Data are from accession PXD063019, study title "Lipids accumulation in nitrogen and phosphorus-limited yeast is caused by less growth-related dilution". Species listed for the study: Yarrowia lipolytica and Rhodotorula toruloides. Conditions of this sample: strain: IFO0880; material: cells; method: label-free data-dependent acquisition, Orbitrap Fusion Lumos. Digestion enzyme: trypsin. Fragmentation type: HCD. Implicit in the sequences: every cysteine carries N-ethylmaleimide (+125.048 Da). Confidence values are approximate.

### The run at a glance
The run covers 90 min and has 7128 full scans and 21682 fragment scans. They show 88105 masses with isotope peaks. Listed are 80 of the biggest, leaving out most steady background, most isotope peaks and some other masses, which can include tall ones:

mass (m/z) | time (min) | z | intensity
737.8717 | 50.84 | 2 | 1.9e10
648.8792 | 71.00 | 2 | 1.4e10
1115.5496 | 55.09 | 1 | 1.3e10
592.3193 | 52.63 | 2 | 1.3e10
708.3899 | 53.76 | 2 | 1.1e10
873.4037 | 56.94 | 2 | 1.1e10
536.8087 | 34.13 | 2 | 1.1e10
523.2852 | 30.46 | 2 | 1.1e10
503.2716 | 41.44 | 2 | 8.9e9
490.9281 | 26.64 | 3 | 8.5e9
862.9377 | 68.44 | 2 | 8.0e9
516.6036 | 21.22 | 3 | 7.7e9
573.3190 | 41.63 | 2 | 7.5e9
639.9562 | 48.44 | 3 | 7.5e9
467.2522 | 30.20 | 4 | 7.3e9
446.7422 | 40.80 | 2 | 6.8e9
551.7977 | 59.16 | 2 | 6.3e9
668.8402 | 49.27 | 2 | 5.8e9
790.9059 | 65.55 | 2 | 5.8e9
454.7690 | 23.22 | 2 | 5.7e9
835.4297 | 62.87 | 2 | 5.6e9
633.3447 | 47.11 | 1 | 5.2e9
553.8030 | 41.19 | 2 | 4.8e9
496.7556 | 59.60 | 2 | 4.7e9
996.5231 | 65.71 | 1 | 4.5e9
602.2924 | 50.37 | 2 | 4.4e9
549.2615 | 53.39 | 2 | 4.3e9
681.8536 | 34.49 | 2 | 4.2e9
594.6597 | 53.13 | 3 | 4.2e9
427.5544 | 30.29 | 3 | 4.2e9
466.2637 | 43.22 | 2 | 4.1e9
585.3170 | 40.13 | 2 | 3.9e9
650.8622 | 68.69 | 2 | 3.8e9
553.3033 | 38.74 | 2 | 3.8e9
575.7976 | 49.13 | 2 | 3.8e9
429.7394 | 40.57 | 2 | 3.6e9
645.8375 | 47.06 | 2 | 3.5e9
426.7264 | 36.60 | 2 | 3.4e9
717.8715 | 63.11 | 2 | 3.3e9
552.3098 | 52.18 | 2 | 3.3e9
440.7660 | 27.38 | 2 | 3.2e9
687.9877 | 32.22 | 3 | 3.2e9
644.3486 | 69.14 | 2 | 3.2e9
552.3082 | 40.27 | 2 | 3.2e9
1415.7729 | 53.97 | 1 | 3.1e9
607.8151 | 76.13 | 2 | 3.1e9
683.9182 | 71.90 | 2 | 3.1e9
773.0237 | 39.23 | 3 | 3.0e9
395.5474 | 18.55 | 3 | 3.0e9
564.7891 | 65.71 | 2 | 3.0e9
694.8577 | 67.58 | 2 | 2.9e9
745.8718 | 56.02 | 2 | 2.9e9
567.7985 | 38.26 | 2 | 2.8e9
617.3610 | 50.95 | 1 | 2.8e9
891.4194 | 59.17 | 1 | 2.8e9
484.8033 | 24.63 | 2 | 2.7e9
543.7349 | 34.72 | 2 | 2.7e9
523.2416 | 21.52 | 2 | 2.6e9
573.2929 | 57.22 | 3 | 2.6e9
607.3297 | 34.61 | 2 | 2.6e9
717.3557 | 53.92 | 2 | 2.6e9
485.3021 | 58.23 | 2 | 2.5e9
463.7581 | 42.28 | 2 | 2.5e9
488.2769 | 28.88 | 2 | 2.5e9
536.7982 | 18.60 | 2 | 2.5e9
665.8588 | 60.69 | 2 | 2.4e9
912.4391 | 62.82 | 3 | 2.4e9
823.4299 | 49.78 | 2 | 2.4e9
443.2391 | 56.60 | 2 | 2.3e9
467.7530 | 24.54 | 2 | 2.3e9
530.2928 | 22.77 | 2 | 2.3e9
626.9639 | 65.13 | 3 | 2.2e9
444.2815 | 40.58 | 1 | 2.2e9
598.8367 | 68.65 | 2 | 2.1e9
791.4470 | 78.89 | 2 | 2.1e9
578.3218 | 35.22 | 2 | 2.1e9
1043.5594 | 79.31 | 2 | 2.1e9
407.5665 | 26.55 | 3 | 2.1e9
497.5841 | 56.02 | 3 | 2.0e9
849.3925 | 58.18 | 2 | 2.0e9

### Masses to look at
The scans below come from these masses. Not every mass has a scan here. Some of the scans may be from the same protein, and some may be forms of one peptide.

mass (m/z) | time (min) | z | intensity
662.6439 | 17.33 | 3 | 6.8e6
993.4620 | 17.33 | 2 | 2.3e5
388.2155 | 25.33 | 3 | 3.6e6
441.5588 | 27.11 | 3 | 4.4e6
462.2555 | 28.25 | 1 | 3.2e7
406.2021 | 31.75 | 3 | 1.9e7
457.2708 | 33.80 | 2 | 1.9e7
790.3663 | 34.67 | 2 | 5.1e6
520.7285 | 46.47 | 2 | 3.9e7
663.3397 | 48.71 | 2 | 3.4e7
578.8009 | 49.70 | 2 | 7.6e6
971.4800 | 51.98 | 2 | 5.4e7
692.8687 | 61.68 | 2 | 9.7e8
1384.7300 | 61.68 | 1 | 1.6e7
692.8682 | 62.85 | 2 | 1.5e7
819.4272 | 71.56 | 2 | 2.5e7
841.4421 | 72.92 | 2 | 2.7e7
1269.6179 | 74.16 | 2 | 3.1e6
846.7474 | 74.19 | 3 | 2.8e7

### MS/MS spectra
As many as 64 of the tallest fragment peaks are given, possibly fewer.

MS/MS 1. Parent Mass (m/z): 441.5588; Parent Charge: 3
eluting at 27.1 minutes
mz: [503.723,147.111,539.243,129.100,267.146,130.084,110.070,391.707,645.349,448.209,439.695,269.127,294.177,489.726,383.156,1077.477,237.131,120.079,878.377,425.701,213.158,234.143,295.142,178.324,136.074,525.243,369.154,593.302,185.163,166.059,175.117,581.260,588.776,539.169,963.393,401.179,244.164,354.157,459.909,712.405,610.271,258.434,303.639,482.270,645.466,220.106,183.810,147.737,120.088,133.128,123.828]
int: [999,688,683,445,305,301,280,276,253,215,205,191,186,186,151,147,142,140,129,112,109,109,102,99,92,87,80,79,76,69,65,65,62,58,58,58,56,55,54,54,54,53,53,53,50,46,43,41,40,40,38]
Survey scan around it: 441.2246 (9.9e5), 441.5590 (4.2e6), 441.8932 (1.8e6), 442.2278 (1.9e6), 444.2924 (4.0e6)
Top candidate: HRQDCLQAVK
Certainty: 0.99
From: BY PROTMAP: gi|647403223|emb|CDR49365.1| RHTO0S26e00276g1_1 [Rhodosporidium toruloides] (FGENESH: predicted gene_4.141, A0A0K3C9R7)
Identified fragments:
ion	m/z
y1	147.11
y9^2	593.30
b4^2	269.13
b5^2	383.16
b6	878.38
b6^2	439.70
b7^2	503.72
b8	1077.48
b8^2	539.24
b9^2	588.78
y1-H2O	129.10
y1-NH3	130.08
H immonium	110.07

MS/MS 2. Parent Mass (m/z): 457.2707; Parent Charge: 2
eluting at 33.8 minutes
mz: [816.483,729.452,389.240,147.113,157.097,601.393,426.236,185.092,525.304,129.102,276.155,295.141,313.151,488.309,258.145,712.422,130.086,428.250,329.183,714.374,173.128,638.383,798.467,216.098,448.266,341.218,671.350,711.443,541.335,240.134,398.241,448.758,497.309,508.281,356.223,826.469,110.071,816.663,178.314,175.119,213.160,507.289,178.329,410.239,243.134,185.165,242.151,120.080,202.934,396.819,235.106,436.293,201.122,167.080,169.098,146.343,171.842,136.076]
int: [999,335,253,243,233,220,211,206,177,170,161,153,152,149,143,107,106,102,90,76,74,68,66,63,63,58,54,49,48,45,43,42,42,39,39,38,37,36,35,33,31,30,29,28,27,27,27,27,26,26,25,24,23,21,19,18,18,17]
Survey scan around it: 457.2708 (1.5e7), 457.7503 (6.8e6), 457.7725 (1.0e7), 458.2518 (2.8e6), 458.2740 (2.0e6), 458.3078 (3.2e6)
Top candidate: PSQLVIEK
Certainty: 0.99
From: branched-chain-amino-acid transaminase (AAT19DRAFT_14610, A0A2T0A8C0)
Identified fragments:
ion	m/z
y1	147.11
y2	276.16
y3	389.24
y4	488.31
y5	601.39
y6	729.45
y7	816.48
b2	185.09
b3	313.15
b4	426.24
b5	525.30
b6	638.38
y1-H2O	129.10
y1-NH3	130.09
y2-H2O	258.15
y6-H2O	711.44
y6-NH3	712.42
y6-H2O^2	356.22
y7-H2O	798.47
b2-H2O	167.08
b3-H2O	295.14
b5-H2O	507.29
b5-NH3	508.28
a2	157.10
a4	398.24
a5	497.31
prec-H2O^2	448.27
prec-NH3^2	448.76
internal LV-CO	185.17
internal LV	213.16
internal SQ	216.10
internal QL	242.15
internal IE	243.13
internal SQL	329.18
internal QLV	341.22
internal SQLV	428.25

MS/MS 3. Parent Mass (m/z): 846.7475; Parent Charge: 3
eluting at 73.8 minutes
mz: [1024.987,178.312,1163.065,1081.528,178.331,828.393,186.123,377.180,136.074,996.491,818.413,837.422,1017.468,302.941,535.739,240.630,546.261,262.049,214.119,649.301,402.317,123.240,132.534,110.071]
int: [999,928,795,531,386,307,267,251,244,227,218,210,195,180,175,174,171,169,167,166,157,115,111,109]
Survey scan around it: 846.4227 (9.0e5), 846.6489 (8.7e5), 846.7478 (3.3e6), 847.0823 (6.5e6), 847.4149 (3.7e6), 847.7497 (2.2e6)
Top candidate: NVYIGNLDESVTEETLRDDLSR
Certainty: 0.60
From: BY PROTMAP: gi|472586995|gb|EMS24494.1| differentiation regulator, Nrd1 [Rhodosporidium toruloides NP11] gi|647394820|emb|CDR36054.1| RHTO0S01e13190g1_1 [Rhodosporidium toruloides] (FGENESH: predicted gene_2.321, A0A0K3CDQ9), if the peptide is right
Identified fragments:
ion	m/z
y17^2	996.49
y19^2	1081.53
y20^2	1163.07
b2	214.12
b3	377.18
b18^2	1024.99
a2	186.12
Y immonium	136.07

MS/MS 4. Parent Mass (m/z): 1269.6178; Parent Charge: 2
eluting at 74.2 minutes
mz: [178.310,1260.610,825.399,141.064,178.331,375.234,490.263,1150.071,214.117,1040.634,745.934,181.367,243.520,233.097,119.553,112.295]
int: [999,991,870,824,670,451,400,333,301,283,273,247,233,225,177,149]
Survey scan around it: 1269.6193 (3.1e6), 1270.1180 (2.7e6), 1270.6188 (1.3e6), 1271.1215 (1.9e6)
Top candidate: NVYIGNLDESVTEETLRDDLSR
Certainty: 0.60
From: BY PROTMAP: gi|472586995|gb|EMS24494.1| differentiation regulator, Nrd1 [Rhodosporidium toruloides NP11] gi|647394820|emb|CDR36054.1| RHTO0S01e13190g1_1 [Rhodosporidium toruloides] (FGENESH: predicted gene_2.321, A0A0K3CDQ9), if the peptide is right
Identified fragments:
ion	m/z
y3	375.23
y14^2	825.40
b2	214.12
b4	490.26
prec-H2O^2	1260.61

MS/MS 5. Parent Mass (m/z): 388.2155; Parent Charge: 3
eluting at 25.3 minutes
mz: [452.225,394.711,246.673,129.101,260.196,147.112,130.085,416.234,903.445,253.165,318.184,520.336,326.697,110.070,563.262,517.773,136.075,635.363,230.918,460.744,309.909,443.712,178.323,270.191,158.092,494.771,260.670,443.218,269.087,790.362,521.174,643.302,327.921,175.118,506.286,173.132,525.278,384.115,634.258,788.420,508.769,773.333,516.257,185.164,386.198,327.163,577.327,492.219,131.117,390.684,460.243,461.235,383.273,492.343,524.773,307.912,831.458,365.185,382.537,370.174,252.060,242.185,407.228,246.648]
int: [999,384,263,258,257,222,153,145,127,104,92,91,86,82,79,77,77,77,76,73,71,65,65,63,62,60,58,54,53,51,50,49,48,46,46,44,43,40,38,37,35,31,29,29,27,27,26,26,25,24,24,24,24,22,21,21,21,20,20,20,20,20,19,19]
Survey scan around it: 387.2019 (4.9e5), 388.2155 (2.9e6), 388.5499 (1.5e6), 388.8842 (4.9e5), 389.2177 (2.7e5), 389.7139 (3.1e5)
Top candidate: IRLHDH[Oxidation]DLK
Certainty: 0.90
From: BY PROTMAP: gi|472586995|gb|EMS24494.1| differentiation regulator, Nrd1 [Rhodosporidium toruloides NP11] gi|647394820|emb|CDR36054.1| RHTO0S01e13190g1_1 [Rhodosporidium toruloides] (FGENESH: predicted gene_2.321, A0A0K3CDQ9)
Identified fragments:
ion	m/z
y1	147.11
y2	260.20
y5	643.30
y6^2	390.68
y8^2	525.28
b2	270.19
b3	383.27
b4	520.34
b4^2	260.67
b5	635.36
b5^2	318.18
b6	788.42
b6^2	394.71
b7	903.45
b7^2	452.23
b8^2	508.77
y1-H2O	129.10
y1-NH3	130.09
y2-H2O	242.19
b2-NH3	253.17
b6-NH3^2	386.20
b7-H2O^2	443.22
b7-NH3^2	443.71
a4	492.34
prec-NH3^3	382.54
internal DH[Oxidation]	269.09
internal DH[Oxidation]D	384.12
internal HDH[Oxidation]D	521.17
H immonium	110.07

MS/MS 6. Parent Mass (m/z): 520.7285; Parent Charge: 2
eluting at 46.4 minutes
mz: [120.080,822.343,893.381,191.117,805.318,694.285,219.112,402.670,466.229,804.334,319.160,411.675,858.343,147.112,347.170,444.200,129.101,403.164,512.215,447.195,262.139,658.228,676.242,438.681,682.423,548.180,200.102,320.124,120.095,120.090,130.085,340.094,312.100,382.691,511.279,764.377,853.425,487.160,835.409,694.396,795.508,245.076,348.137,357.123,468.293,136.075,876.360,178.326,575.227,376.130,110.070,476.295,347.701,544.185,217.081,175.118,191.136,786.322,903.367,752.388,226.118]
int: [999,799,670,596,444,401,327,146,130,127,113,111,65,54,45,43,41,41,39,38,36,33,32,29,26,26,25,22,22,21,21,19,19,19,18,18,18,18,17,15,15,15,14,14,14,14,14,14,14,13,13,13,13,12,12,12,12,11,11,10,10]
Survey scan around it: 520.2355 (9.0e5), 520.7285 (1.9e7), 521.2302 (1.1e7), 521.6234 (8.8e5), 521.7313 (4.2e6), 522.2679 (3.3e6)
Top candidate: FAQCFGDK
Certainty: 0.99
From: Protein phosphatase PP2A regulatory subunit B (Rt10032_c03g1552, A0A511KC36)
Identified fragments:
ion	m/z
y1	147.11
y2	262.14
y3	319.16
y4	466.23
y5	694.29
y6	822.34
y6^2	411.68
y7	893.38
y7^2	447.20
b2	219.11
b3	347.17
b4	575.23
y1-H2O	129.10
y1-NH3	130.09
y6-H2O	804.33
y6-NH3	805.32
y6-H2O^2	402.67
y6-NH3^2	403.16
y7-NH3	876.36
y7-NH3^2	438.68
a2	191.12
prec-NH3^2	512.22
internal AQ	200.10
internal FGD	320.12
internal CF-CO	348.14
internal QC	357.12
internal CF	376.13
internal CFGD	548.18
F immonium	120.08

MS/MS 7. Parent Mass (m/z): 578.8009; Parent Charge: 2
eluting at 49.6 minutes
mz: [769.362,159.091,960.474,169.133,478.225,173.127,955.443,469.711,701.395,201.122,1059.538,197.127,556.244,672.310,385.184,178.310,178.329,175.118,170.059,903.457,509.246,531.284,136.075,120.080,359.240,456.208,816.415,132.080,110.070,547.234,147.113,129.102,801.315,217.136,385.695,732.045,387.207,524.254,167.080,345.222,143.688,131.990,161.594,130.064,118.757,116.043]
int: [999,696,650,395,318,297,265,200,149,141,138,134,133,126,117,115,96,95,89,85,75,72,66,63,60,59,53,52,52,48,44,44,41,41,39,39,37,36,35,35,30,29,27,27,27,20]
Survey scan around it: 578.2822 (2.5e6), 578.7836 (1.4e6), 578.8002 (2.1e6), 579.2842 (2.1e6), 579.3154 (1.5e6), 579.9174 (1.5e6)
Top candidate: PVGSDGLGDIAR
Certainty: 0.99
From: branched-chain-amino-acid transaminase (AAT19DRAFT_14610, A0A2T0A8C0)
Identified fragments:
ion	m/z
y1	175.12
y3	359.24
y5	531.28
y7	701.40
y8	816.42
y9	903.46
y10	960.47
y11	1059.54
b2	197.13
b5	456.21
a2	169.13

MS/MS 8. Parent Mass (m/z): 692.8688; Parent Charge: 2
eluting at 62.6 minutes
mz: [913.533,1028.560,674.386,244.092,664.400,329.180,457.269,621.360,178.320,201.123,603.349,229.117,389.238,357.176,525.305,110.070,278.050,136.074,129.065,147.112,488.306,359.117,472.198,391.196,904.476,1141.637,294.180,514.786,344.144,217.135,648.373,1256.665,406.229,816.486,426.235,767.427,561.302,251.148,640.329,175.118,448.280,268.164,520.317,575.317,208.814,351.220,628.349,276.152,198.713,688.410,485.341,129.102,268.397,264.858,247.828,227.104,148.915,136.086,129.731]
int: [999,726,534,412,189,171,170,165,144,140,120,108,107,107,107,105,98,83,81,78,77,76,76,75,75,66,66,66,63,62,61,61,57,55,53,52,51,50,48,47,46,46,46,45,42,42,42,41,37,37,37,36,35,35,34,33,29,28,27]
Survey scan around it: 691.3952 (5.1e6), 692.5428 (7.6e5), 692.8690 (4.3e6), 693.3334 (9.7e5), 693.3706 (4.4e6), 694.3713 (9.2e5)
Relative to scan 2, this peptide measures about 471.20 Da heavier. The peaks in common include scan 2's y1, y2, y3, y4 and y7.
Top candidate: GADIDPSQLVIEK
Certainty: 0.99
From: branched-chain-amino-acid transaminase (AAT19DRAFT_14610, A0A2T0A8C0)
Identified fragments:
ion	m/z
y1	147.11
y2	276.15
y3	389.24
y4	488.31
y7	816.49
y8	913.53
y8^2	457.27
y9	1028.56
y9^2	514.79
y10	1141.64
y11	1256.67
b2	129.07
b3	244.09
b4	357.18
b5	472.20
y1-H2O	129.10
a4	329.18
internal DI-CO	201.12
internal DI	229.12
internal DID	344.14
internal PSQL	426.24

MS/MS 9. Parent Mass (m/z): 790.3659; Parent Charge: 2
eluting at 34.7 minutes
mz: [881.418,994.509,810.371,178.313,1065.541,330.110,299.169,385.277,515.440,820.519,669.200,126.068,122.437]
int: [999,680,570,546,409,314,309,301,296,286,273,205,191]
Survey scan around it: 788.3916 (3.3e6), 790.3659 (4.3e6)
Top candidate: TCNAALAAQQQQHA
Certainty: 0.90
From: BY PROTMAP: gi|342319386|gb|EGU11335.1| Cytoplasmic dynein intermediate chain [Rhodotorula glutinis ATCC 204091] (FGENESH: predicted gene_1.337, A0A0K3CBG0)
Identified fragments:
ion	m/z
y7	810.37
y8	881.42
y9	994.51
y10	1065.54
b2	330.11

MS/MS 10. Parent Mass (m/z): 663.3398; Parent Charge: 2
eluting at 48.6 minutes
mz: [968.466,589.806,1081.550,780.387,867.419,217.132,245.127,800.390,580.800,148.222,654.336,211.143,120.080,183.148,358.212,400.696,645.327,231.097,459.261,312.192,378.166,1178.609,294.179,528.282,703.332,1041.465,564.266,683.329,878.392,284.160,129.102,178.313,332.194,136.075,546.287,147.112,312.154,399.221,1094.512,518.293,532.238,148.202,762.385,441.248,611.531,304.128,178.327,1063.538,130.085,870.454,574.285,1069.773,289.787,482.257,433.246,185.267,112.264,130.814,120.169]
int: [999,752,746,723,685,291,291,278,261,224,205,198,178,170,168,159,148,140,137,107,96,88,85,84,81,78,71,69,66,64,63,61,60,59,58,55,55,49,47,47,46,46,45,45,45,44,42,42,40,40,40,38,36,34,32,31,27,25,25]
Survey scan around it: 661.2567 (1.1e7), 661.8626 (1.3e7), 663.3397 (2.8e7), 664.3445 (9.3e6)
Top candidate: FPLTSPSYTGGAK
Certainty: 0.99
From: a variant or close relative of Vacuolar amino acid transporter 4 (Rt10032_c20g6287, A0A511KPH2)
Identified fragments:
ion	m/z
y1	147.11
y4	332.19
y5	433.25
y7	683.33
y8	780.39
y9	867.42
y10	968.47
y11	1081.55
y12	1178.61
y12^2	589.81
b2	245.13
b3	358.21
b4	459.26
b5	546.29
y1-H2O	129.10
y1-NH3	130.09
y8-H2O	762.39
y11-H2O	1063.54
y12-H2O^2	580.80
b4-H2O	441.25
b5-H2O	528.28
a2	217.13
a5	518.29
prec-H2O^2	654.34
internal PL-CO	183.15
internal PL	211.14
internal PLT-H2O	294.18
internal PLT	312.19
internal PLTS	399.22
F immonium	120.08
Y immonium	136.08

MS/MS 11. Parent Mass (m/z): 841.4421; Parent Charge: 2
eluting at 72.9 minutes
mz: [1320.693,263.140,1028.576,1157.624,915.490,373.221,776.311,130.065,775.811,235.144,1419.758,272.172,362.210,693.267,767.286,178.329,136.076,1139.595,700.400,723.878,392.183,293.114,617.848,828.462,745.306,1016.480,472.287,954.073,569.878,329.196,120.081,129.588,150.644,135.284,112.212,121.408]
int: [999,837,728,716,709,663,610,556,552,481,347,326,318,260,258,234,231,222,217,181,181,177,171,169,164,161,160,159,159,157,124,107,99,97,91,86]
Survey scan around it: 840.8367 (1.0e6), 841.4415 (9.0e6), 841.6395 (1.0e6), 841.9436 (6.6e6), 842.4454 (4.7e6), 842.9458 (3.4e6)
Top candidate: VYVYELSQDLVTPR
Certainty: 0.99
From: BY PROTMAP: gi|342319386|gb|EGU11335.1| Cytoplasmic dynein intermediate chain [Rhodotorula glutinis ATCC 204091] (FGENESH: predicted gene_1.337, A0A0K3CBG0)
Identified fragments:
ion	m/z
y2	272.17
y3	373.22
y4	472.29
y6	700.40
y7	828.46
y8	915.49
y9	1028.58
y10	1157.62
y11	1320.69
y12	1419.76
b2	263.14
b3	362.21
y10-H2O	1139.60
a2	235.14
internal YE	293.11
internal VYE	392.18
Y immonium	136.08

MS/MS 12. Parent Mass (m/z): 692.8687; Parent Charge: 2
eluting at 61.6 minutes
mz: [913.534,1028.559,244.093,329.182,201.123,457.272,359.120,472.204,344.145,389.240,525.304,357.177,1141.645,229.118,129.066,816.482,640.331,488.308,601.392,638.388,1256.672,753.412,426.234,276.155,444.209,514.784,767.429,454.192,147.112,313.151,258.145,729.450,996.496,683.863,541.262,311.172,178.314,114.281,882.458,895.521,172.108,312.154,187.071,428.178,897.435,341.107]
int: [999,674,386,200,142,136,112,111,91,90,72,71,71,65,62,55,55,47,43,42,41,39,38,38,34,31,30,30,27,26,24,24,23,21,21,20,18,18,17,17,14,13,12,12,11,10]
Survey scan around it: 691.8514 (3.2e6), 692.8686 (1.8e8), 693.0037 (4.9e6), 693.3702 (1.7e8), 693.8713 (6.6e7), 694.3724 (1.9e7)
The same precursor as scan 8. Recurring here: that scan's y4, y7, y8, y8^2, y9, y9^2, y10 and y11.
Top candidate: GADIDPSQLVIEK
Certainty: 0.99
From: branched-chain-amino-acid transaminase (AAT19DRAFT_14610, A0A2T0A8C0)
Identified fragments:
ion	m/z
y1	147.11
y2	276.16
y3	389.24
y4	488.31
y5	601.39
y6	729.45
y7	816.48
y8	913.53
y8^2	457.27
y9	1028.56
y9^2	514.78
y10	1141.65
y11	1256.67
b2	129.07
b3	244.09
b4	357.18
b5	472.20
b9	897.44
b10	996.50
y2-H2O	258.15
y8-H2O	895.52
b5-H2O	454.19
a4	329.18
a5	444.21
prec-H2O^2	683.86
internal AD	187.07
internal DI-CO	201.12
internal DI	229.12
internal PSQ	313.15
internal DID	344.15
internal PSQL	426.23
internal DPSQ	428.18
internal PSQLV	525.30
internal PSQLVI	638.39

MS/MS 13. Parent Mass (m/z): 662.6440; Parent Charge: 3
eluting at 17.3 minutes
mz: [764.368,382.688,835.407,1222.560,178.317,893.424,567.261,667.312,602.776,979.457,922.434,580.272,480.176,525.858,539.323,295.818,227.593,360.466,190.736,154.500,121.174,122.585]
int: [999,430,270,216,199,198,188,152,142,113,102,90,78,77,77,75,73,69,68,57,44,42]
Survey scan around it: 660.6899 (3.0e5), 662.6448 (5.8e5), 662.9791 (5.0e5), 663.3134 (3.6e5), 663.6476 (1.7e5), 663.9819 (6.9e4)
Top candidate: GPRPNQDGANGSAPSNGYAR
Certainty: 0.90
From: BY PROTMAP: gi|472586995|gb|EMS24494.1| differentiation regulator, Nrd1 [Rhodosporidium toruloides NP11] gi|647394820|emb|CDR36054.1| RHTO0S01e13190g1_1 [Rhodosporidium toruloides] (FGENESH: predicted gene_2.321, A0A0K3CDQ9)
Identified fragments:
ion	m/z
y6	667.31
y7	764.37
y7^2	382.69
y8	835.41
y9	922.43
y10	979.46
b9	893.42
b13	1222.56
b12-H2O^2	567.26
b13-H2O^2	602.78

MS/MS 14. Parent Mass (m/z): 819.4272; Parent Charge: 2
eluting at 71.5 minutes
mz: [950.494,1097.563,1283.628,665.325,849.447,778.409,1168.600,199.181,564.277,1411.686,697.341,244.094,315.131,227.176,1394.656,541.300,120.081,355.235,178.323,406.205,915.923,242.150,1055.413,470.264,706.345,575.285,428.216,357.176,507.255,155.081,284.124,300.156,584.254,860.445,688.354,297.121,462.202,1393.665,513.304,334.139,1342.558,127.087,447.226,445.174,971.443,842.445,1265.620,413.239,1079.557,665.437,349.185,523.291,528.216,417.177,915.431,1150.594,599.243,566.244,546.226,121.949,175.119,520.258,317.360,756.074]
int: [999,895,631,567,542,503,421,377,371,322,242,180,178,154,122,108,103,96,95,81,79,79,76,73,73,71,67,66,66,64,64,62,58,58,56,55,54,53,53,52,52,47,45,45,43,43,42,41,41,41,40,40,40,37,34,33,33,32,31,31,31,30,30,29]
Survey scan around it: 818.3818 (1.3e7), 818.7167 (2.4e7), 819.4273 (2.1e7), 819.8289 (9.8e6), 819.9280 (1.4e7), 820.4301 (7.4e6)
Top candidate: LIQDAFTALTGTGSSR
Certainty: 0.99
From: Small ribosomal subunit protein mS23 (FGENESH: predicted gene_2.537, A0A0K3CA25)
Identified fragments:
ion	m/z
y1	175.12
y3	349.19
y4	406.21
y5	507.26
y6	564.28
y7	665.33
y8	778.41
y9	849.45
y10	950.49
y11	1097.56
y12	1168.60
y13	1283.63
y14	1411.69
y14^2	706.35
b2	227.18
b3	355.24
b4	470.26
b5	541.30
y11-H2O	1079.56
y12-H2O	1150.59
y13-H2O	1265.62
y14-H2O	1393.67
y14-NH3	1394.66
y14-H2O^2	697.34
b5-H2O	523.29
b8-H2O	842.45
a2	199.18
a5	513.30
internal IQ	242.15
internal QD	244.09
internal QDA	315.13
internal DAF	334.14
internal IQD	357.18
internal IQDA	428.22
internal QDAF	462.20
F immonium	120.08

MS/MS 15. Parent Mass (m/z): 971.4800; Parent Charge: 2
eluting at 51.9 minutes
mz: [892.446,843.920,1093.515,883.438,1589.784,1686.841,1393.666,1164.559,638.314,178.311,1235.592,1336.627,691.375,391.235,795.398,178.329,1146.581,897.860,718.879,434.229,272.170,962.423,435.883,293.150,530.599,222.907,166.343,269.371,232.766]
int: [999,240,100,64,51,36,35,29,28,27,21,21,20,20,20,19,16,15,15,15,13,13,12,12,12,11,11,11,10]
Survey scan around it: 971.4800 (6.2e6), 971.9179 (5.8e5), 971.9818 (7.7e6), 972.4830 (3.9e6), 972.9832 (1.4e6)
Top candidate: SAPPPVGTAAPGSVDGFTGEK
Certainty: 0.99
From: branched-chain-amino-acid transaminase (AAT19DRAFT_14610, A0A2T0A8C0)
Identified fragments:
ion	m/z
y4	434.23
y6	638.31
y11	1093.52
y12	1164.56
y13	1235.59
y14	1336.63
y15	1393.67
y17	1589.78
y17^2	795.40
y18	1686.84
y18^2	843.92
y19^2	892.45
y19-H2O^2	883.44
internal PPPV	391.24

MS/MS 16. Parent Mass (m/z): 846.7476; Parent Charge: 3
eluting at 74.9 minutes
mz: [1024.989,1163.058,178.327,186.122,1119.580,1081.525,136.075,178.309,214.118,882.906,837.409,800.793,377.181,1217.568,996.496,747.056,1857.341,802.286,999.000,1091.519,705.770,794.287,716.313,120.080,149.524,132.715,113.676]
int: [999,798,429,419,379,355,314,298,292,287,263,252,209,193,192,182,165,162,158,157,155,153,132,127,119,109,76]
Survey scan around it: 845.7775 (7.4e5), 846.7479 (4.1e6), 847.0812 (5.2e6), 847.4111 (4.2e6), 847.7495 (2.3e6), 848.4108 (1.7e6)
Top candidate: NVYIGNLDESVTEETLRDDLSR
Certainty: 0.60
From: BY PROTMAP: gi|472586995|gb|EMS24494.1| differentiation regulator, Nrd1 [Rhodosporidium toruloides NP11] gi|647394820|emb|CDR36054.1| RHTO0S01e13190g1_1 [Rhodosporidium toruloides] (FGENESH: predicted gene_2.321, A0A0K3CDQ9), if the peptide is right
Identified fragments:
ion	m/z
y15^2	882.91
y19^2	1081.53
y20^2	1163.06
b2	214.12
b3	377.18
b18^2	1024.99
a2	186.12
Y immonium	136.08

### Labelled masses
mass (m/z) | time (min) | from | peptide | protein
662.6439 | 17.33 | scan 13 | GPRPNQDGANGSAPSNGYAR | BY PROTMAP: gi|472586995|gb|EMS24494.1| differentiation regulator, Nrd1 [Rhodosporidium toruloides NP11] gi|647394820|emb|CDR36054.1| RHTO0S01e13190g1_1 [Rhodosporidium toruloides] (A0A0K3CDQ9)
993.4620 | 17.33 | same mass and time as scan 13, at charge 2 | GPRPNQDGANGSAPSNGYAR | BY PROTMAP: gi|472586995|gb|EMS24494.1| differentiation regulator, Nrd1 [Rhodosporidium toruloides NP11] gi|647394820|emb|CDR36054.1| RHTO0S01e13190g1_1 [Rhodosporidium toruloides] (A0A0K3CDQ9)
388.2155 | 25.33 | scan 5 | IRLHDH[Oxidation]DLK | BY PROTMAP: gi|472586995|gb|EMS24494.1| differentiation regulator, Nrd1 [Rhodosporidium toruloides NP11] gi|647394820|emb|CDR36054.1| RHTO0S01e13190g1_1 [Rhodosporidium toruloides] (A0A0K3CDQ9)
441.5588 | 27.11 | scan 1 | HRQDCLQAVK | BY PROTMAP: gi|647403223|emb|CDR49365.1| RHTO0S26e00276g1_1 [Rhodosporidium toruloides] (A0A0K3C9R7)
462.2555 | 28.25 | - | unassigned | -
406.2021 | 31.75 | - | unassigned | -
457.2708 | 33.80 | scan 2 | PSQLVIEK | branched-chain-amino-acid transaminase (A0A2T0A8C0)
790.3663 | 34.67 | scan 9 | TCNAALAAQQQQHA | BY PROTMAP: gi|342319386|gb|EGU11335.1| Cytoplasmic dynein intermediate chain [Rhodotorula glutinis ATCC 204091] (A0A0K3CBG0)
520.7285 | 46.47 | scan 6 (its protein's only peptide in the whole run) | FAQCFGDK | Protein phosphatase PP2A regulatory subunit B (A0A511KC36) (rests on one peptide)
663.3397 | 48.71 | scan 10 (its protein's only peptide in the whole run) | FPLTSPSYTGGAK | a variant or close relative of Vacuolar amino acid transporter 4 (A0A511KPH2) (rests on one peptide)
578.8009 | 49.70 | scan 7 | PVGSDGLGDIAR | branched-chain-amino-acid transaminase (A0A2T0A8C0)
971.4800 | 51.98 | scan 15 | SAPPPVGTAAPGSVDGFTGEK | branched-chain-amino-acid transaminase (A0A2T0A8C0)
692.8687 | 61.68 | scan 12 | GADIDPSQLVIEK | branched-chain-amino-acid transaminase (A0A2T0A8C0)
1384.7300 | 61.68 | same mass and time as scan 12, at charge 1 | GADIDPSQLVIEK | branched-chain-amino-acid transaminase (A0A2T0A8C0)
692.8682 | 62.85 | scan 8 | GADIDPSQLVIEK | branched-chain-amino-acid transaminase (A0A2T0A8C0)
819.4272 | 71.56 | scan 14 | LIQDAFTALTGTGSSR | Small ribosomal subunit protein mS23 (A0A0K3CA25)
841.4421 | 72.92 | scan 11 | VYVYELSQDLVTPR | BY PROTMAP: gi|342319386|gb|EGU11335.1| Cytoplasmic dynein intermediate chain [Rhodotorula glutinis ATCC 204091] (A0A0K3CBG0)
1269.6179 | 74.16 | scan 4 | NVYIGNLDESVTEETLRDDLSR (uncertain) | BY PROTMAP: gi|472586995|gb|EMS24494.1| differentiation regulator, Nrd1 [Rhodosporidium toruloides NP11] gi|647394820|emb|CDR36054.1| RHTO0S01e13190g1_1 [Rhodosporidium toruloides] (A0A0K3CDQ9), if the peptide is right
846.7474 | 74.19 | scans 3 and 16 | NVYIGNLDESVTEETLRDDLSR (uncertain) | BY PROTMAP: gi|472586995|gb|EMS24494.1| differentiation regulator, Nrd1 [Rhodosporidium toruloides NP11] gi|647394820|emb|CDR36054.1| RHTO0S01e13190g1_1 [Rhodosporidium toruloides] (A0A0K3CDQ9), if the peptide is right

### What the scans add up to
- Scans 2, 7, 8, 12 and 15: 4 peptides of branched-chain-amino-acid transaminase (AAT19DRAFT_14610, A0A2T0A8C0). These scans cover residues 44-64, 68-80 and 412-423 of its 447 residues.
- Scans 5 and 13: 2 peptides of BY PROTMAP: gi|472586995|gb|EMS24494.1| differentiation regulator, Nrd1 [Rhodosporidium toruloides NP11] gi|647394820|emb|CDR36054.1| RHTO0S01e13190g1_1 [Rhodosporidium toruloides] (FGENESH: predicted gene_2.321, A0A0K3CDQ9). These scans cover residues 353-361 and 697-716 of its 777 residues. Scans 3, 4 and 16 may belong here too.
- Scans 9 and 11: 2 peptides of BY PROTMAP: gi|342319386|gb|EGU11335.1| Cytoplasmic dynein intermediate chain [Rhodotorula glutinis ATCC 204091] (FGENESH: predicted gene_1.337, A0A0K3CBG0). These scans cover residues 708-721 and 731-744 of its 744 residues.